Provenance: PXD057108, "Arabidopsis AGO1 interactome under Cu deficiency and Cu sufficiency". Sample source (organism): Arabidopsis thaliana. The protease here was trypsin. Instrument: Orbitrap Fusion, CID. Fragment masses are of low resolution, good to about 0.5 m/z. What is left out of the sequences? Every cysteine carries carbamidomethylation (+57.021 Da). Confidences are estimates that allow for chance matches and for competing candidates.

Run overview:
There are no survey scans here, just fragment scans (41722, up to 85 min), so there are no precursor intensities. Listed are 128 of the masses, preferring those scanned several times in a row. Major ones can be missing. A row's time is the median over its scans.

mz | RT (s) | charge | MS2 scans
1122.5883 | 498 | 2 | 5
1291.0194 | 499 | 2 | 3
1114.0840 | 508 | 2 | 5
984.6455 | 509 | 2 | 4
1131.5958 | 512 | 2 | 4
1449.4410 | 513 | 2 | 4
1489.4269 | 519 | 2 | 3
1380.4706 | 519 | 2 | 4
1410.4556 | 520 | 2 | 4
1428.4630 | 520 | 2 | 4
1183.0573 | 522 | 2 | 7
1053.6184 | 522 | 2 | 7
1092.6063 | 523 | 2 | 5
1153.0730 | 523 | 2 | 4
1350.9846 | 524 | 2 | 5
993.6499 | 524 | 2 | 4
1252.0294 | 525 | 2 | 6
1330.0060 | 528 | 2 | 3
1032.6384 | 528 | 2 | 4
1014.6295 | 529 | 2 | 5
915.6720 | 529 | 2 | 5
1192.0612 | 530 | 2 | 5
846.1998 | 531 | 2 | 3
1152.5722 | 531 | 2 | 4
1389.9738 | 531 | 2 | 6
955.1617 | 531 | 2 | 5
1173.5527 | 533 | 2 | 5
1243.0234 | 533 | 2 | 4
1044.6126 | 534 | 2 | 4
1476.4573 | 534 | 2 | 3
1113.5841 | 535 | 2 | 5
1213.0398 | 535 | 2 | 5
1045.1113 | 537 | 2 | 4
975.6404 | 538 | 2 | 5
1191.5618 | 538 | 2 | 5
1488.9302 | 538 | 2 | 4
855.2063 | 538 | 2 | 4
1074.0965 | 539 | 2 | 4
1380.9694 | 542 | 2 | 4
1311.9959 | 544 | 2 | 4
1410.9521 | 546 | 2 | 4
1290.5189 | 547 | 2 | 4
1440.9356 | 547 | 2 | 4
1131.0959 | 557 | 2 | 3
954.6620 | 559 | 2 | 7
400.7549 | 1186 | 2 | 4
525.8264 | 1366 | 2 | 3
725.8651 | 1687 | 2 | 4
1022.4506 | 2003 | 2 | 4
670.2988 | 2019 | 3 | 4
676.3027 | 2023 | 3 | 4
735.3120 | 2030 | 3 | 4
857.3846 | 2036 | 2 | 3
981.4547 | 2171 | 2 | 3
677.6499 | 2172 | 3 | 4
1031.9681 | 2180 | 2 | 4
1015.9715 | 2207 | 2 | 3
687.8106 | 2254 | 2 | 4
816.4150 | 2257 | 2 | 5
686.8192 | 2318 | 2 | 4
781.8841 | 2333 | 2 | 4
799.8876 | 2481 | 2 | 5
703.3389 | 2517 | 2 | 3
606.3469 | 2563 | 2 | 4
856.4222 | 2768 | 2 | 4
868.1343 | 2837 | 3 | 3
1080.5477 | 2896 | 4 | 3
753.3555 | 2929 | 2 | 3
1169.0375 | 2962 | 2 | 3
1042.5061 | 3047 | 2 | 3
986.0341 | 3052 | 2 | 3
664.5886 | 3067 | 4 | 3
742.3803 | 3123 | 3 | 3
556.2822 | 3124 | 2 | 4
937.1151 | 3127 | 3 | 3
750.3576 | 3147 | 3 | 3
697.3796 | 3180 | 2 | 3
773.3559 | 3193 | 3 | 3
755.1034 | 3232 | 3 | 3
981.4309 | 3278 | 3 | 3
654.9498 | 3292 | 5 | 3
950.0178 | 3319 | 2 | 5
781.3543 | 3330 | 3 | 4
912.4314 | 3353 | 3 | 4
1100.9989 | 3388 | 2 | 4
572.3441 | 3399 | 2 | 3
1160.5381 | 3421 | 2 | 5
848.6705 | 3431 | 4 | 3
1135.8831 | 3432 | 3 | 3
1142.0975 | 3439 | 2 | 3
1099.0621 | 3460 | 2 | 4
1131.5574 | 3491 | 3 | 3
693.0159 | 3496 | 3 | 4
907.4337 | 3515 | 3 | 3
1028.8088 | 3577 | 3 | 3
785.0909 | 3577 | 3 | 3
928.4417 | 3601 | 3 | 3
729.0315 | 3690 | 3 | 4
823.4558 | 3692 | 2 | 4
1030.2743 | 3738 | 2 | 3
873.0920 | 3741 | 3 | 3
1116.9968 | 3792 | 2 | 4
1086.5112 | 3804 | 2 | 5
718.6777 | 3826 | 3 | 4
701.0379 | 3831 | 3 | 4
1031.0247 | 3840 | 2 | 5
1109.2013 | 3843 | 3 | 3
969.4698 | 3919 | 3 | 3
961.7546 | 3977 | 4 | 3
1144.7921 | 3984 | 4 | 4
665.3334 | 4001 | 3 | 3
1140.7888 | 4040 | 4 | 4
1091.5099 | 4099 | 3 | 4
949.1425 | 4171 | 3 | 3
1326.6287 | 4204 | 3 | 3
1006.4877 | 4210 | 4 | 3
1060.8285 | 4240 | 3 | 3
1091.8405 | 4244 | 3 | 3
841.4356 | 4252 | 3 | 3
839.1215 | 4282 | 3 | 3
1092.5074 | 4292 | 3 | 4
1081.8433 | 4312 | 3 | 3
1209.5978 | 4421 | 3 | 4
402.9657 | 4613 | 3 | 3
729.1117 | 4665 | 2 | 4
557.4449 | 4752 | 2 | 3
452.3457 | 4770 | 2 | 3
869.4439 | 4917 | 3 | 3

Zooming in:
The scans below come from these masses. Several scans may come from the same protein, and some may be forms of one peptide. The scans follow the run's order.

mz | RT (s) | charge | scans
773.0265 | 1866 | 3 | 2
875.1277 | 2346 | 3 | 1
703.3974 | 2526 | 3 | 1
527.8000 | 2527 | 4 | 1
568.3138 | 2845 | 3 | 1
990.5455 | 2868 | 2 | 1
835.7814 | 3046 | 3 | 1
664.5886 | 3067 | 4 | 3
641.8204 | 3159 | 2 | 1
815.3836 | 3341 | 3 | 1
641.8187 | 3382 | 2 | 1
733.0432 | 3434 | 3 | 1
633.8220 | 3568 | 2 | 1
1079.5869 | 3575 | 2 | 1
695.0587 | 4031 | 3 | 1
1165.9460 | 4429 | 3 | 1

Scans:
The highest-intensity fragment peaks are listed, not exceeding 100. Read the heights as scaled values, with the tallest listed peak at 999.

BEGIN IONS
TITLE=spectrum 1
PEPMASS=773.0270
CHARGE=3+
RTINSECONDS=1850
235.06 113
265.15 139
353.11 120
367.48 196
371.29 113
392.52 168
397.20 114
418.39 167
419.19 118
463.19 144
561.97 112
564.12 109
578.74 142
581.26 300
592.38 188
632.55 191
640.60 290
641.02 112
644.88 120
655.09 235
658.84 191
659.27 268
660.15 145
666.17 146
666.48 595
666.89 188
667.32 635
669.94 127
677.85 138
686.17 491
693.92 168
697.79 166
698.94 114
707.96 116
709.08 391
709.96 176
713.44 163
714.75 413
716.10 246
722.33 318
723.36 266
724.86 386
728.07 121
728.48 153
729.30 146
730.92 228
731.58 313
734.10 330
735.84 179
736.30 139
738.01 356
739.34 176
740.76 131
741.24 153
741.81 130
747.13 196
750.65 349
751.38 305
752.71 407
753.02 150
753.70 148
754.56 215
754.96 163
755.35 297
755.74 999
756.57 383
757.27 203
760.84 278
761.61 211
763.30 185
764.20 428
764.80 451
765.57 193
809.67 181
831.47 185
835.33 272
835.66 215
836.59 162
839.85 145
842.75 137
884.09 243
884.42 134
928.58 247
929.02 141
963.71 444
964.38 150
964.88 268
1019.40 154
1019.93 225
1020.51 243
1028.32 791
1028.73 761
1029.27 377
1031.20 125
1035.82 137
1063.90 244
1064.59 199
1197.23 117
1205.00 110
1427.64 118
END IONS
Peak identities:
835.33	y7
418.39	y7++
884.42	y14++
463.19	b4
677.85	b11++
1028.73	b17++
235.06	a2
963.71	y16++ or y8
Best match: YVEASQYNRQDQPNSQFSR
Match confidence: fairly confident, 90%

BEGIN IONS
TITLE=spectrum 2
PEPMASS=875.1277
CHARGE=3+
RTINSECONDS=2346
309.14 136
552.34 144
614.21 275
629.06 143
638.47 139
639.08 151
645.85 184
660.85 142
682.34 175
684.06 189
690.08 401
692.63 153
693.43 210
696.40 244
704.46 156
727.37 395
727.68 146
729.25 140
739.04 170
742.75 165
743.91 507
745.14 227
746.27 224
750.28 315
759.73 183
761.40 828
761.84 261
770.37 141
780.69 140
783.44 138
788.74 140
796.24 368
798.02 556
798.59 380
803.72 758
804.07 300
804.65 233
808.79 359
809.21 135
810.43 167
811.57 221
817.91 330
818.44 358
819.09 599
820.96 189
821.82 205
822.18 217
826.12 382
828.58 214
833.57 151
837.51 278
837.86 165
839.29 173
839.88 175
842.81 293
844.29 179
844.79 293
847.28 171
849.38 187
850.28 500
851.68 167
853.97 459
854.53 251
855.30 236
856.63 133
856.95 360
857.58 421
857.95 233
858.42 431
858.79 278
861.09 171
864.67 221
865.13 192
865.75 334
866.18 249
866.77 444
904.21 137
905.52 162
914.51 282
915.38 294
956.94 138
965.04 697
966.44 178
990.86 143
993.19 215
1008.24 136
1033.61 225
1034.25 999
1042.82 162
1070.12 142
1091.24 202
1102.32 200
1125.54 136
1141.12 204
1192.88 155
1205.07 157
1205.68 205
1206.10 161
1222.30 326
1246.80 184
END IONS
Peak identities:
629.06	y12++
750.28	y14++
850.28	y16++
914.51	y17++
965.04	y18++
1033.61	y19++
727.37	y20+++
1205.07	y22++
796.24	b7
1125.54	b10
826.12	b15++
904.21	b16++
Best match: TITEIHTEAEKNLGLRPGATANMR
Match confidence: fairly confident, 90%

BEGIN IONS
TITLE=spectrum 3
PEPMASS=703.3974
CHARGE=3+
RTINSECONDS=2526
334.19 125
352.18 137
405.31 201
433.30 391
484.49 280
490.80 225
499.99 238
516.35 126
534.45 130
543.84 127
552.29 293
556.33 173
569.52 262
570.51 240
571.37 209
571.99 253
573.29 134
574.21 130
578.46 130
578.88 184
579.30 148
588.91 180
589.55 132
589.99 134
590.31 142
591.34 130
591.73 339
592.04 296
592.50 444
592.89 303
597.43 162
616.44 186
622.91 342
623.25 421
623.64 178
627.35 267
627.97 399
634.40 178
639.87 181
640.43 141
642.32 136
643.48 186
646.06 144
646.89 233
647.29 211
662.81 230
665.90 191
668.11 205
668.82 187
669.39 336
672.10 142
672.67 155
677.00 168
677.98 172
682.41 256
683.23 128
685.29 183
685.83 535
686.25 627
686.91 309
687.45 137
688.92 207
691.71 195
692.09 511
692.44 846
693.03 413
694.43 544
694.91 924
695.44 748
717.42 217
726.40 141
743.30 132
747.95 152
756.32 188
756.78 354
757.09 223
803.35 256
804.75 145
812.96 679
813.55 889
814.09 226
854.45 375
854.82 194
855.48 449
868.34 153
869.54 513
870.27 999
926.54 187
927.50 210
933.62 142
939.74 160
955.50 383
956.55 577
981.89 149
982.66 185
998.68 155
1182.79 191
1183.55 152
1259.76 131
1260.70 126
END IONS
Peak identities:
616.44	y5
717.42	y6
998.68	y9
499.99	y9++
1182.79	y11
591.73	y11++
627.35	y12++
692.09	y13++
756.78	y14++
812.96	y15++
869.54	y16++
933.62	y17++
622.91	y17+++
597.43	b5
726.40	b6
855.48	b7
926.54	b8
639.87	b12++
Best match: NQKLLEEAPSPALTAELRK
Match confidence: confident, 99%

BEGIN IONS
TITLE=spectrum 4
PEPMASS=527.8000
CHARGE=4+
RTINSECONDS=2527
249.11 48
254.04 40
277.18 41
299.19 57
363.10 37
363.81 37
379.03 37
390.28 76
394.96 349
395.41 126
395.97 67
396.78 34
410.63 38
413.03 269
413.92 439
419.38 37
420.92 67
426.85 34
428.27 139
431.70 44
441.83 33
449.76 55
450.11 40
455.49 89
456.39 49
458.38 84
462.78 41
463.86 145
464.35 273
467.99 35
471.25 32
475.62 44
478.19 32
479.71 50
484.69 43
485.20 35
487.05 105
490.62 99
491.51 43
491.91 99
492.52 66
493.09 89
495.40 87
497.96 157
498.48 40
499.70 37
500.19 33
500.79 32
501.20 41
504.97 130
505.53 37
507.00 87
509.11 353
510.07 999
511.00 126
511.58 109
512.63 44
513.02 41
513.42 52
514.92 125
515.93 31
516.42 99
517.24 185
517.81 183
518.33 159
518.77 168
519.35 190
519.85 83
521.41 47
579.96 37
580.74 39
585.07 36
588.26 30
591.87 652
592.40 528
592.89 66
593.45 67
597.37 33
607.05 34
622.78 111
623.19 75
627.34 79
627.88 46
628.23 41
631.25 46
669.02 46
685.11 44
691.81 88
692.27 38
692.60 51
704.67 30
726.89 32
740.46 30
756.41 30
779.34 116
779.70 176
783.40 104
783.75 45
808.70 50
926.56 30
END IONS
Same neutral mass as scan 3, in a different charge state and at about the same time. The peaks in common include that scan's b5, b8, y11++ and y13++.
Peak identities:
591.87	y11++
394.96	y11+++
691.81	y13++
597.37	b5
428.27	b7++
926.56	b8
463.86	b8++
Best match: NQKLLEEAPSPALTAELRK
Match confidence: fairly confident, 90%

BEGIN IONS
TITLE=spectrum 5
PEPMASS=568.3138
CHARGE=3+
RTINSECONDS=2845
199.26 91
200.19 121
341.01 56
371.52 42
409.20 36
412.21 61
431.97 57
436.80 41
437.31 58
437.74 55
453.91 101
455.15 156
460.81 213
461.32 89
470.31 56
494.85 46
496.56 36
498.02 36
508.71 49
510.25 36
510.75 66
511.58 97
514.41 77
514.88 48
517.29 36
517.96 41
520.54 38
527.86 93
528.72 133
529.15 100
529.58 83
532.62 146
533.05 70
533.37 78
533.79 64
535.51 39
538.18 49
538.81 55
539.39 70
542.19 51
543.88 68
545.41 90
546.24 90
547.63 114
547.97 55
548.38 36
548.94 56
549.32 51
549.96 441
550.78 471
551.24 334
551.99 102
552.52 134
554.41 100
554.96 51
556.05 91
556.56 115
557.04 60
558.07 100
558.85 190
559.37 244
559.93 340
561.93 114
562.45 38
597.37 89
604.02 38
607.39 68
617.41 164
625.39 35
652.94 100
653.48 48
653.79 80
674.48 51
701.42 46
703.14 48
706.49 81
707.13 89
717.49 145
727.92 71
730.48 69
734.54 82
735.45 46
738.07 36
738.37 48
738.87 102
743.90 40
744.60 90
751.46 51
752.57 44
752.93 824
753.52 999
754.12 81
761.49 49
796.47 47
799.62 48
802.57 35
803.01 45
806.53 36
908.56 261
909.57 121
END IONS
Peak identities:
532.62	y9++
617.41	y11++
652.94	y12++
717.49	y13++
752.93	y14++
199.26	b2
470.31	b5
460.81	b10-H2O++
Best match: VVAEAGINAIREGFTR
Match confidence: fairly confident, 90%

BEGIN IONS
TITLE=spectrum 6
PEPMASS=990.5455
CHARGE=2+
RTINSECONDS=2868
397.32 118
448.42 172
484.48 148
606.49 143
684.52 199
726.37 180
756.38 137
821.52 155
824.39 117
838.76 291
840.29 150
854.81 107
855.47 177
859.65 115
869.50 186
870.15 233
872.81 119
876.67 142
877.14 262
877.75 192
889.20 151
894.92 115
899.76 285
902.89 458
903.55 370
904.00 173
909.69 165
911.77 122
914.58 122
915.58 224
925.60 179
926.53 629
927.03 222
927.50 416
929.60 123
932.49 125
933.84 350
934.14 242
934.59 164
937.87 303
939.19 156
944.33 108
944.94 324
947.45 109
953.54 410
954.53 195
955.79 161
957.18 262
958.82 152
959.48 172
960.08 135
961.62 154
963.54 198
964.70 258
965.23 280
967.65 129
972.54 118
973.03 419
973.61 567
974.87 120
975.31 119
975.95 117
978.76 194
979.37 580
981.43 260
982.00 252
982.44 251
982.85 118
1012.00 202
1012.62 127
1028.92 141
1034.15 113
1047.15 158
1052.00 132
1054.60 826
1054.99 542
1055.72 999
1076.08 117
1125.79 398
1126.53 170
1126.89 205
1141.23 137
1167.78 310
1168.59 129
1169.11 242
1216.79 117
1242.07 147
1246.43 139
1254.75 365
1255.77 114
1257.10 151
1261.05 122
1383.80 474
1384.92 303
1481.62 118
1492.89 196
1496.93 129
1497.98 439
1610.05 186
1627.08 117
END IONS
Compared with scan 3, the neutral mass is about 128.09 Da lighter. Recurring here: that scan's b6, b7 and b8. Moved by the same mass: that scan's y11 to 1054.60 (y10 here).
Peak identities:
1054.60	y10
1125.79	y11
1254.75	y12
1383.80	y13
1496.93	y14
1610.05	y15
933.84	y17++
484.48	b4
726.37	b6
855.47	b7
926.53	b8
1492.89	b14
903.55	b17++
684.52	y6-H2O
1255.77	y12 isotope
1384.92	y13 isotope
Best match: NQKLLEEAPSPALTAELR
Match confidence: confident, 99%

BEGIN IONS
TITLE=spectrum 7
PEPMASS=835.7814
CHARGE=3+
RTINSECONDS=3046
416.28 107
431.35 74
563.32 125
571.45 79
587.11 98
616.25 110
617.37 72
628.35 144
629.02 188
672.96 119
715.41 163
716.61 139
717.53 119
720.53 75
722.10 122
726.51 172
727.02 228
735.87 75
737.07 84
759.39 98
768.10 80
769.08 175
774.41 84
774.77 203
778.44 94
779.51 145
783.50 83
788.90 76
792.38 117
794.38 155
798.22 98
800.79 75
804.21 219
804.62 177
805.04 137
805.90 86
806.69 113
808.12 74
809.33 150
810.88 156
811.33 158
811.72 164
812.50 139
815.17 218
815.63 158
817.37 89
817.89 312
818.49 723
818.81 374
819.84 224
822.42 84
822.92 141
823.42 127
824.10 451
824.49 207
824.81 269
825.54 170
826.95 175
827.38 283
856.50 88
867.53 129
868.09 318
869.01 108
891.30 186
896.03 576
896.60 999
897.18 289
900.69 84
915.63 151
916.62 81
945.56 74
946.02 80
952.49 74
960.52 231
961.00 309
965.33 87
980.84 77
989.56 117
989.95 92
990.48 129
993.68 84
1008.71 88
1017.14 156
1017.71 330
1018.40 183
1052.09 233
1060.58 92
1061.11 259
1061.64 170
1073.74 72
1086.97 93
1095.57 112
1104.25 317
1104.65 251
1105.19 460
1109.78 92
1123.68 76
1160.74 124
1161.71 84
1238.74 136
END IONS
Peak identities:
616.25	y5
915.63	y8
726.51	y13++
867.53	y17++
1017.14	y20++
1060.58	y21++
1104.25	y22++
1160.74	y23++
945.56	b20++
1086.97	b22++
811.33	b9-H2O
715.41	y6 or b7
896.03	y18++ or b19++
916.62	y8 isotope
Best match: ANISSNQGGGPAPVLVKAEVPWSAR
Match confidence: confident, 99%

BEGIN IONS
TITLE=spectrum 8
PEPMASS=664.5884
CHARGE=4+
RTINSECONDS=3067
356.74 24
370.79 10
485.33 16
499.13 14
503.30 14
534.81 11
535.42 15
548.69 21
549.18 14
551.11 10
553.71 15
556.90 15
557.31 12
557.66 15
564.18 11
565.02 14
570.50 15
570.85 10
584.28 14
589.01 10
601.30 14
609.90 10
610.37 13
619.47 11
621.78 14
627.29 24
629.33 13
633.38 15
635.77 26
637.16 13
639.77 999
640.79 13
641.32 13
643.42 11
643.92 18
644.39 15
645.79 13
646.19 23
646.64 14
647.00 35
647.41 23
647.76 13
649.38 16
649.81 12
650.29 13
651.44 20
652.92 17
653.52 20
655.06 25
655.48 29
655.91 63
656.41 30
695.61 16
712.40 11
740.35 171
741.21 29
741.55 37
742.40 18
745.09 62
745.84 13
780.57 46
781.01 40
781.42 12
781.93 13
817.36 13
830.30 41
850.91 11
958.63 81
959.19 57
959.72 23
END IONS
Peak identities:
745.09	y13++
780.57	y14++
830.30	y15++
958.63	y17++
639.77	y17+++
627.29	b6
740.35	b7
741.21	b7 isotope
Best match: TAHEMGIPCVAVYSTIDKDALHVK
Match confidence: fairly confident, 90%

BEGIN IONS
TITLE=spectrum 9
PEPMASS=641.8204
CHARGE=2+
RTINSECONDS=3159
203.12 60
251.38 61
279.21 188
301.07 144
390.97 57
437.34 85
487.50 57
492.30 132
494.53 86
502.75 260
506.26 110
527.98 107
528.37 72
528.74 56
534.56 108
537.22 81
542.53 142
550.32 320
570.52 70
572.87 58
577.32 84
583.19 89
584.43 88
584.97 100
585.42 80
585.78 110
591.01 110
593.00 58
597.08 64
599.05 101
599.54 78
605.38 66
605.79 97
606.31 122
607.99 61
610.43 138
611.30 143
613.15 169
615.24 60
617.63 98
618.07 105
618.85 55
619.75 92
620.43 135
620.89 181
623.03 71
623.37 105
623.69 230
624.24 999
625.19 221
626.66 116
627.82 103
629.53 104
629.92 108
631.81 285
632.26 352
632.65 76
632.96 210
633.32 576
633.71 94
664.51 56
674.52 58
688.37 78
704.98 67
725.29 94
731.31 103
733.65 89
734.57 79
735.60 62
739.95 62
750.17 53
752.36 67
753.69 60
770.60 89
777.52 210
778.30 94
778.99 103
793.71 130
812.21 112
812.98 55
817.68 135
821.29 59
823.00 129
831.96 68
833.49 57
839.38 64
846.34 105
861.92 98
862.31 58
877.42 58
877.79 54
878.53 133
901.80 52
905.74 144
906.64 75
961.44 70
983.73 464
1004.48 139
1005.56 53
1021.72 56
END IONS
Peak identities:
437.34	y3
550.32	y4
777.52	y6
1004.48	y8
279.21	b2
506.26	b4
620.43	b5
1005.56	y8 isotope
Best match: FMVQNIIDM(ox)R
Match confidence: confident, 99%

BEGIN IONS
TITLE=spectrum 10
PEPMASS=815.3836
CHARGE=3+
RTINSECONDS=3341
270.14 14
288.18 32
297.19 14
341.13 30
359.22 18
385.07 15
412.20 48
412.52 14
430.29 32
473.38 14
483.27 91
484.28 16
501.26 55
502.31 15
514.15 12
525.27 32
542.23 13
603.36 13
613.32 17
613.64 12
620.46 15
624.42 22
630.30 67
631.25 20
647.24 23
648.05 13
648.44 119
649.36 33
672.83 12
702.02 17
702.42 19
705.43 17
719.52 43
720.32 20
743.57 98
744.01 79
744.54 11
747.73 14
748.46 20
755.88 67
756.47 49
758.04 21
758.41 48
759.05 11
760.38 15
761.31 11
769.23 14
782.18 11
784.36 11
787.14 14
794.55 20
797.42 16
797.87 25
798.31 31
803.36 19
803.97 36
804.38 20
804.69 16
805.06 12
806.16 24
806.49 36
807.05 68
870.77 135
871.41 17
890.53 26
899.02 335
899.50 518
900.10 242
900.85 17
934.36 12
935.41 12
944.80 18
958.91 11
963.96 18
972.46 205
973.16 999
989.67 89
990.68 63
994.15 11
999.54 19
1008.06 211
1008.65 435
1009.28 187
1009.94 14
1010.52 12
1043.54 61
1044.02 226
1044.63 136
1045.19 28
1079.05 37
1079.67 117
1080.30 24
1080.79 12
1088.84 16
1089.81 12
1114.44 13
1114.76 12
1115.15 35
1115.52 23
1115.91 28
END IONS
Peak identities:
755.88	y12++
870.77	y14++
899.02	y15++
972.46	y16++
1008.06	y17++
1043.54	y18++
1079.05	y19++
288.18	b3
430.29	b5
501.26	b6
648.44	b7
341.13	b4-H2O
412.20	b5-H2O
483.27	b6-H2O
630.30	b7-H2O
743.57	y20+++ or y6-NH3
484.28	b6-H2O isotope
502.31	b6 isotope
631.25	b7-H2O isotope
649.36	b7 isotope
Best match: SEAAAAFGNDGCYLEKFVQNPR
Match confidence: confident, 99%

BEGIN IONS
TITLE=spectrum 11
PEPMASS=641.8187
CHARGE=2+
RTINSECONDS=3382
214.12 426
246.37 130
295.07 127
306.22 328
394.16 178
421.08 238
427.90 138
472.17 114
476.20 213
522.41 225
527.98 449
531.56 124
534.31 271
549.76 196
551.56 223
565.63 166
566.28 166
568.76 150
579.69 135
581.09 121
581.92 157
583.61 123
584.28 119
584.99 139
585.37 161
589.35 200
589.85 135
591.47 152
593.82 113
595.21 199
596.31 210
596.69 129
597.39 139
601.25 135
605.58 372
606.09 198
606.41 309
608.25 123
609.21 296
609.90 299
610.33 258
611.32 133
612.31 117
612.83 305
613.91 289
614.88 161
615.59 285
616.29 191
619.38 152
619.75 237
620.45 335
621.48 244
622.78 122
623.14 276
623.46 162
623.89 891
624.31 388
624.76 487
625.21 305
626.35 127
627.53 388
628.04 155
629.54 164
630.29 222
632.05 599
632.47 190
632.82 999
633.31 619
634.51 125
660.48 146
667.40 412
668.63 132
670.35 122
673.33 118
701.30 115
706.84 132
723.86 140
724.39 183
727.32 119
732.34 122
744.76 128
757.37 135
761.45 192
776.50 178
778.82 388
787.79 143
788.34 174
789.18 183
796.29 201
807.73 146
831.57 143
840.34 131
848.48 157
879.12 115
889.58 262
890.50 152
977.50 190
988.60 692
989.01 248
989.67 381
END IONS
Peak identities:
306.22	y2
421.08	y3
534.31	y4
761.45	y6
889.58	y7
988.60	y8
295.07	b2
394.16	b3
522.41	b4
977.50	b8
732.34	b6-NH3
632.82	p-H2O++
890.50	y7 isotope
Best match: FM(ox)VQNIIDMR
Match confidence: confident, 99%

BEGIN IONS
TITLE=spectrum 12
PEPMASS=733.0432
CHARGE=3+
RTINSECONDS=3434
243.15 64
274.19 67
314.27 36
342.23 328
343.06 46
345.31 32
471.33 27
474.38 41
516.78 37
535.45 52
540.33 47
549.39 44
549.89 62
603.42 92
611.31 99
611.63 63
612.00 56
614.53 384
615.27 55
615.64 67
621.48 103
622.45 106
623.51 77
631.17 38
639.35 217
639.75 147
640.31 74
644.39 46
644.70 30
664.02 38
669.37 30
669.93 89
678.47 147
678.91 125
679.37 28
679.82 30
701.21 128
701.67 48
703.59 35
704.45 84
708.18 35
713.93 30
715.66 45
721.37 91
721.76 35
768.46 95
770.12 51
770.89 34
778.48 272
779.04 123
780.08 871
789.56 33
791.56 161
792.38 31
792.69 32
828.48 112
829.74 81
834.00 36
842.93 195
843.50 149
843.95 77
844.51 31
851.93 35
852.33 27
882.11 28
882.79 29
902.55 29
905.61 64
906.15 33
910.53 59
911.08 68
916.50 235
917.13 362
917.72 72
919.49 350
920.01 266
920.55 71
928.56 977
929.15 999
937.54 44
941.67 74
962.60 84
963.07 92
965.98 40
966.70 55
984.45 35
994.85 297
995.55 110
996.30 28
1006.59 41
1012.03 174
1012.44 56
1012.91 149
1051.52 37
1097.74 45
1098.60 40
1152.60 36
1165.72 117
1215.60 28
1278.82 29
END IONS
Peak identities:
274.19	y2
345.31	y3
474.38	y4
603.42	y5
704.45	y6
791.56	y7
919.49	y8
780.08	y15++
829.74	y16++
928.56	y18++
1006.59	y20++
243.15	b3
342.23	b4
540.33	b6
639.35	b7
995.55	b11
1165.72	b13
1278.82	b14
962.60	b20++
1012.03	b21++
621.48	b7-H2O
622.45	b7-NH3
792.38	y7 isotope
Best match: NAGVPTVPGSDGLLQSTEEAVR
Match confidence: confident, 99%

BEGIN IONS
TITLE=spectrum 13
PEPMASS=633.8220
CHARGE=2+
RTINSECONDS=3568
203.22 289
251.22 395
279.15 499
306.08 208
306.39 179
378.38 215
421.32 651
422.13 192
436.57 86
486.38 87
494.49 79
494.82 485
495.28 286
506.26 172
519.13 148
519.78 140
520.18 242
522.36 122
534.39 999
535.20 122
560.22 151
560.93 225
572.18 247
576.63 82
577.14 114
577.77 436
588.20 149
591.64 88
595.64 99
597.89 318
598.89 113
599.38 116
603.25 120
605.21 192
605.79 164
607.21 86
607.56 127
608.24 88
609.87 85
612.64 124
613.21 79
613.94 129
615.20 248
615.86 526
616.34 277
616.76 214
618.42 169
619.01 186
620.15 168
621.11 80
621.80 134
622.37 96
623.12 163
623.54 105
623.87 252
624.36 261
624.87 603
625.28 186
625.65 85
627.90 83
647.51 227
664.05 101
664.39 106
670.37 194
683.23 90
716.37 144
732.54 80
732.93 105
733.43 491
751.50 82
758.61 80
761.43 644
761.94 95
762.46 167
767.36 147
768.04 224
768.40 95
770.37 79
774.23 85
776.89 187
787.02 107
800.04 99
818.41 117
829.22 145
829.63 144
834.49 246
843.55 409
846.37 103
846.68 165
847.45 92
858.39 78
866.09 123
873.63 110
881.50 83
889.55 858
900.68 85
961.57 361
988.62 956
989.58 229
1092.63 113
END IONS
Against scan 11, this peptide measures about 15.99 Da lighter. Shared peaks include that scan's y2, y3, y4, y6, y7 and y8. Moved by the same mass: scan 11's b2 to 279.15, b3 to 378.38, b4 to 506.26, b8 to 961.57.
Peak identities:
306.39	y2
421.32	y3
534.39	y4
647.51	y5
761.43	y6
889.55	y7
988.62	y8
494.82	y8++
279.15	b2
378.38	b3
506.26	b4
733.43	b6
961.57	b8
1092.63	b9
251.22	a2
624.87	p-H2O++
422.13	y3 isotope
535.20	y4 isotope
989.58	y8 isotope
Best match: FMVQNIIDMR
Match confidence: confident, 99%

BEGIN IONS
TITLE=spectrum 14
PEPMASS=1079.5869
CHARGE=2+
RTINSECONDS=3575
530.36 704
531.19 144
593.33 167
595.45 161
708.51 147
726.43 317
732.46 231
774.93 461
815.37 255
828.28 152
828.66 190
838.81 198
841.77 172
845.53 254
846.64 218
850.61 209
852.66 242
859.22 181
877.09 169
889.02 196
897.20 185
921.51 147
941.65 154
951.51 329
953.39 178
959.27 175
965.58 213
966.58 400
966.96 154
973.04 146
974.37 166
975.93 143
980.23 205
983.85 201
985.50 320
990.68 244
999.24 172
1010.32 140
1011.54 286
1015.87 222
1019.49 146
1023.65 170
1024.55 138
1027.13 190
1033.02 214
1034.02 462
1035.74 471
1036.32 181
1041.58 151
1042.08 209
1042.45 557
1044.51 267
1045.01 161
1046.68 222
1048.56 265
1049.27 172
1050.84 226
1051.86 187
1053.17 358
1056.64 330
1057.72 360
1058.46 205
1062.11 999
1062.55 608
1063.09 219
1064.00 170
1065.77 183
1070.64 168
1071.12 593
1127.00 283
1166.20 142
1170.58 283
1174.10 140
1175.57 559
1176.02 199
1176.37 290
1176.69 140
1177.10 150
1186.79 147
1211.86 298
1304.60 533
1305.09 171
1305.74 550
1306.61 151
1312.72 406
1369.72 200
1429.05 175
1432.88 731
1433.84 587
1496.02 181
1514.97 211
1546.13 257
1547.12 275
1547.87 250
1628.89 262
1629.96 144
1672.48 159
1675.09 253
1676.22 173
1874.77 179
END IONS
Peak identities:
530.36	y4
732.46	y6
845.53	y7
1175.57	y10
1304.60	y11
1432.88	y12
1675.09	y14
951.51	y16++
726.43	b6
1628.89	b14
595.45	b5-H2O
708.51	b6-H2O
965.58	b8-H2O
966.58	b8-NH3
1070.64	p-H2O++
531.19	y4 isotope
1433.84	y12 isotope
1629.96	b14 isotope
1676.22	y14 isotope
Best match: EQLLELKETTQLSDEILR
Match confidence: confident, 99%

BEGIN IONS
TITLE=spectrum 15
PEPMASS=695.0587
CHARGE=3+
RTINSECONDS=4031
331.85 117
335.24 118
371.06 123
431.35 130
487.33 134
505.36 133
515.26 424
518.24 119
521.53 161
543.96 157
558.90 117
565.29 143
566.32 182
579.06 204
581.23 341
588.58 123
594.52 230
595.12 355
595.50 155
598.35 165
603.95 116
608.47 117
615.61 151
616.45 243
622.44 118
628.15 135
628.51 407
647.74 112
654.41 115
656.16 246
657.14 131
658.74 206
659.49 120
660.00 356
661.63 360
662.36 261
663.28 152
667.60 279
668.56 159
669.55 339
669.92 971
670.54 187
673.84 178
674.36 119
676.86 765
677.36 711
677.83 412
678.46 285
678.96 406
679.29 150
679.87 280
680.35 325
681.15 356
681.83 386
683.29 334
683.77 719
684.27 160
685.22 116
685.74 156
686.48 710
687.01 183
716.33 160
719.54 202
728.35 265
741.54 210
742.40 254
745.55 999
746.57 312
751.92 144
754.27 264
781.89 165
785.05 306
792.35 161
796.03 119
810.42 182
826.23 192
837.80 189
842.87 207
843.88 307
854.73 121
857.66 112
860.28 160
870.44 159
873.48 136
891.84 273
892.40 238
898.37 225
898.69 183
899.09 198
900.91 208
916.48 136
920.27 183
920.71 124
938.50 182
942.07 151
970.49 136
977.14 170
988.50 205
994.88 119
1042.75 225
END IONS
Peak identities:
515.26	y4
628.51	y5
741.54	y6
521.53	y9++
669.92	y12++
431.35	b4
518.24	b5
745.55	b7
1042.75	b10
579.06	b11++
785.05	b15++
898.69	b17++
719.54	y13++ or b14-H2O++
746.57	b7 isotope
Best match: IAVFSQVPAENGELIQVLR
Match confidence: confident, 99%

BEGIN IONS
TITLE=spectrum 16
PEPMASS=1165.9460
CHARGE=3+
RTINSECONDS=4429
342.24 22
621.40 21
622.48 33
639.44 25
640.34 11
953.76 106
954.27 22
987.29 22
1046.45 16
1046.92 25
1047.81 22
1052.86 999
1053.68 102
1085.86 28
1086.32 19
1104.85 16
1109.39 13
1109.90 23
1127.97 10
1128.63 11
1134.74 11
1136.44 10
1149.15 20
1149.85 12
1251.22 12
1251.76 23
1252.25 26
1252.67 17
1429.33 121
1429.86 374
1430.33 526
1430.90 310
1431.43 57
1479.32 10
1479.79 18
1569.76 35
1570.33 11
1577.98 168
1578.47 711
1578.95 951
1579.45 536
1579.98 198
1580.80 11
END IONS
Relative to scan 12, the neutral mass is about 1298.71 Da heavier. Recurring here: scan 12's b4 and b7. Moved by the same mass, divided by the ion's charge: scan 12's y15++ to 1429.33 (y27++ here), y18++ to 1577.98 (y30++ here).
Peak identities:
1109.90	y20++
1429.33	y27++
1577.98	y30++
342.24	b4
639.44	b7
621.40	b7-H2O
622.48	b7-NH3
953.76	b20-H2O++
640.34	b7 isotope
Best match: NAGVPTVPGSDGLLQSTEEAVRVANEIGFPVMIK
Match confidence: tentative, 60%

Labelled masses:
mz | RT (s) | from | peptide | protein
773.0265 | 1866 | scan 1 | YVEASQYNRQDQPNSQFSR | EIF(ISO)4G1
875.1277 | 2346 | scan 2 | TITEIHTEAEKNLGLRPGATANMR | EIF(ISO)4G1
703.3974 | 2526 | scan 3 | NQKLLEEAPSPALTAELRK | CAC2
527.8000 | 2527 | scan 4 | NQKLLEEAPSPALTAELRK | CAC2
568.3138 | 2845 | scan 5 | VVAEAGINAIREGFTR | PAT
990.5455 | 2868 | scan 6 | NQKLLEEAPSPALTAELR | CAC2
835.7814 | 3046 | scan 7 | ANISSNQGGGPAPVLVKAEVPWSAR | EIF(ISO)4G1
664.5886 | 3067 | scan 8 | TAHEMGIPCVAVYSTIDKDALHVK | CAC2
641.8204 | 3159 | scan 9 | FMVQNIIDM(ox)R | EIF(ISO)4G1
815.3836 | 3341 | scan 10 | SEAAAAFGNDGCYLEKFVQNPR | CAC2
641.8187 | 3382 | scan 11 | FM(ox)VQNIIDMR | EIF(ISO)4G1
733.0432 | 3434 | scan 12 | NAGVPTVPGSDGLLQSTEEAVR | CAC2
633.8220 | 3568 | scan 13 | FMVQNIIDMR | EIF(ISO)4G1
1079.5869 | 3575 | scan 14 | EQLLELKETTQLSDEILR | EIF(ISO)4G1
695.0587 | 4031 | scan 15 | IAVFSQVPAENGELIQVLR | 3-isopropylmalate dehydratase (A0A7G2EJL0)
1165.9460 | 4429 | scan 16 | NAGVPTVPGSDGLLQSTEEAVRVANEIGFPVMIK (uncertain) | CAC2, if the peptide is right

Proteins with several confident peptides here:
- Scans 1, 2, 7, 9, 11, 13 and 14: 5 peptides of Eukaryotic translation initiation factor isoform 4G-1 (EIF(ISO)4G1, Q93ZT6). These scans cover residues 75-92, 162-205, 429-438 and 453-476 of its 780 residues.
- Scans 3, 4, 6, 8, 10 and 12: 5 peptides of Biotin carboxylase, chloroplastic (CAC2, O04983). These scans cover residues 92-115, 197-218, 258-279 and 307-325 of its 537 residues. Scan 16 may belong here too.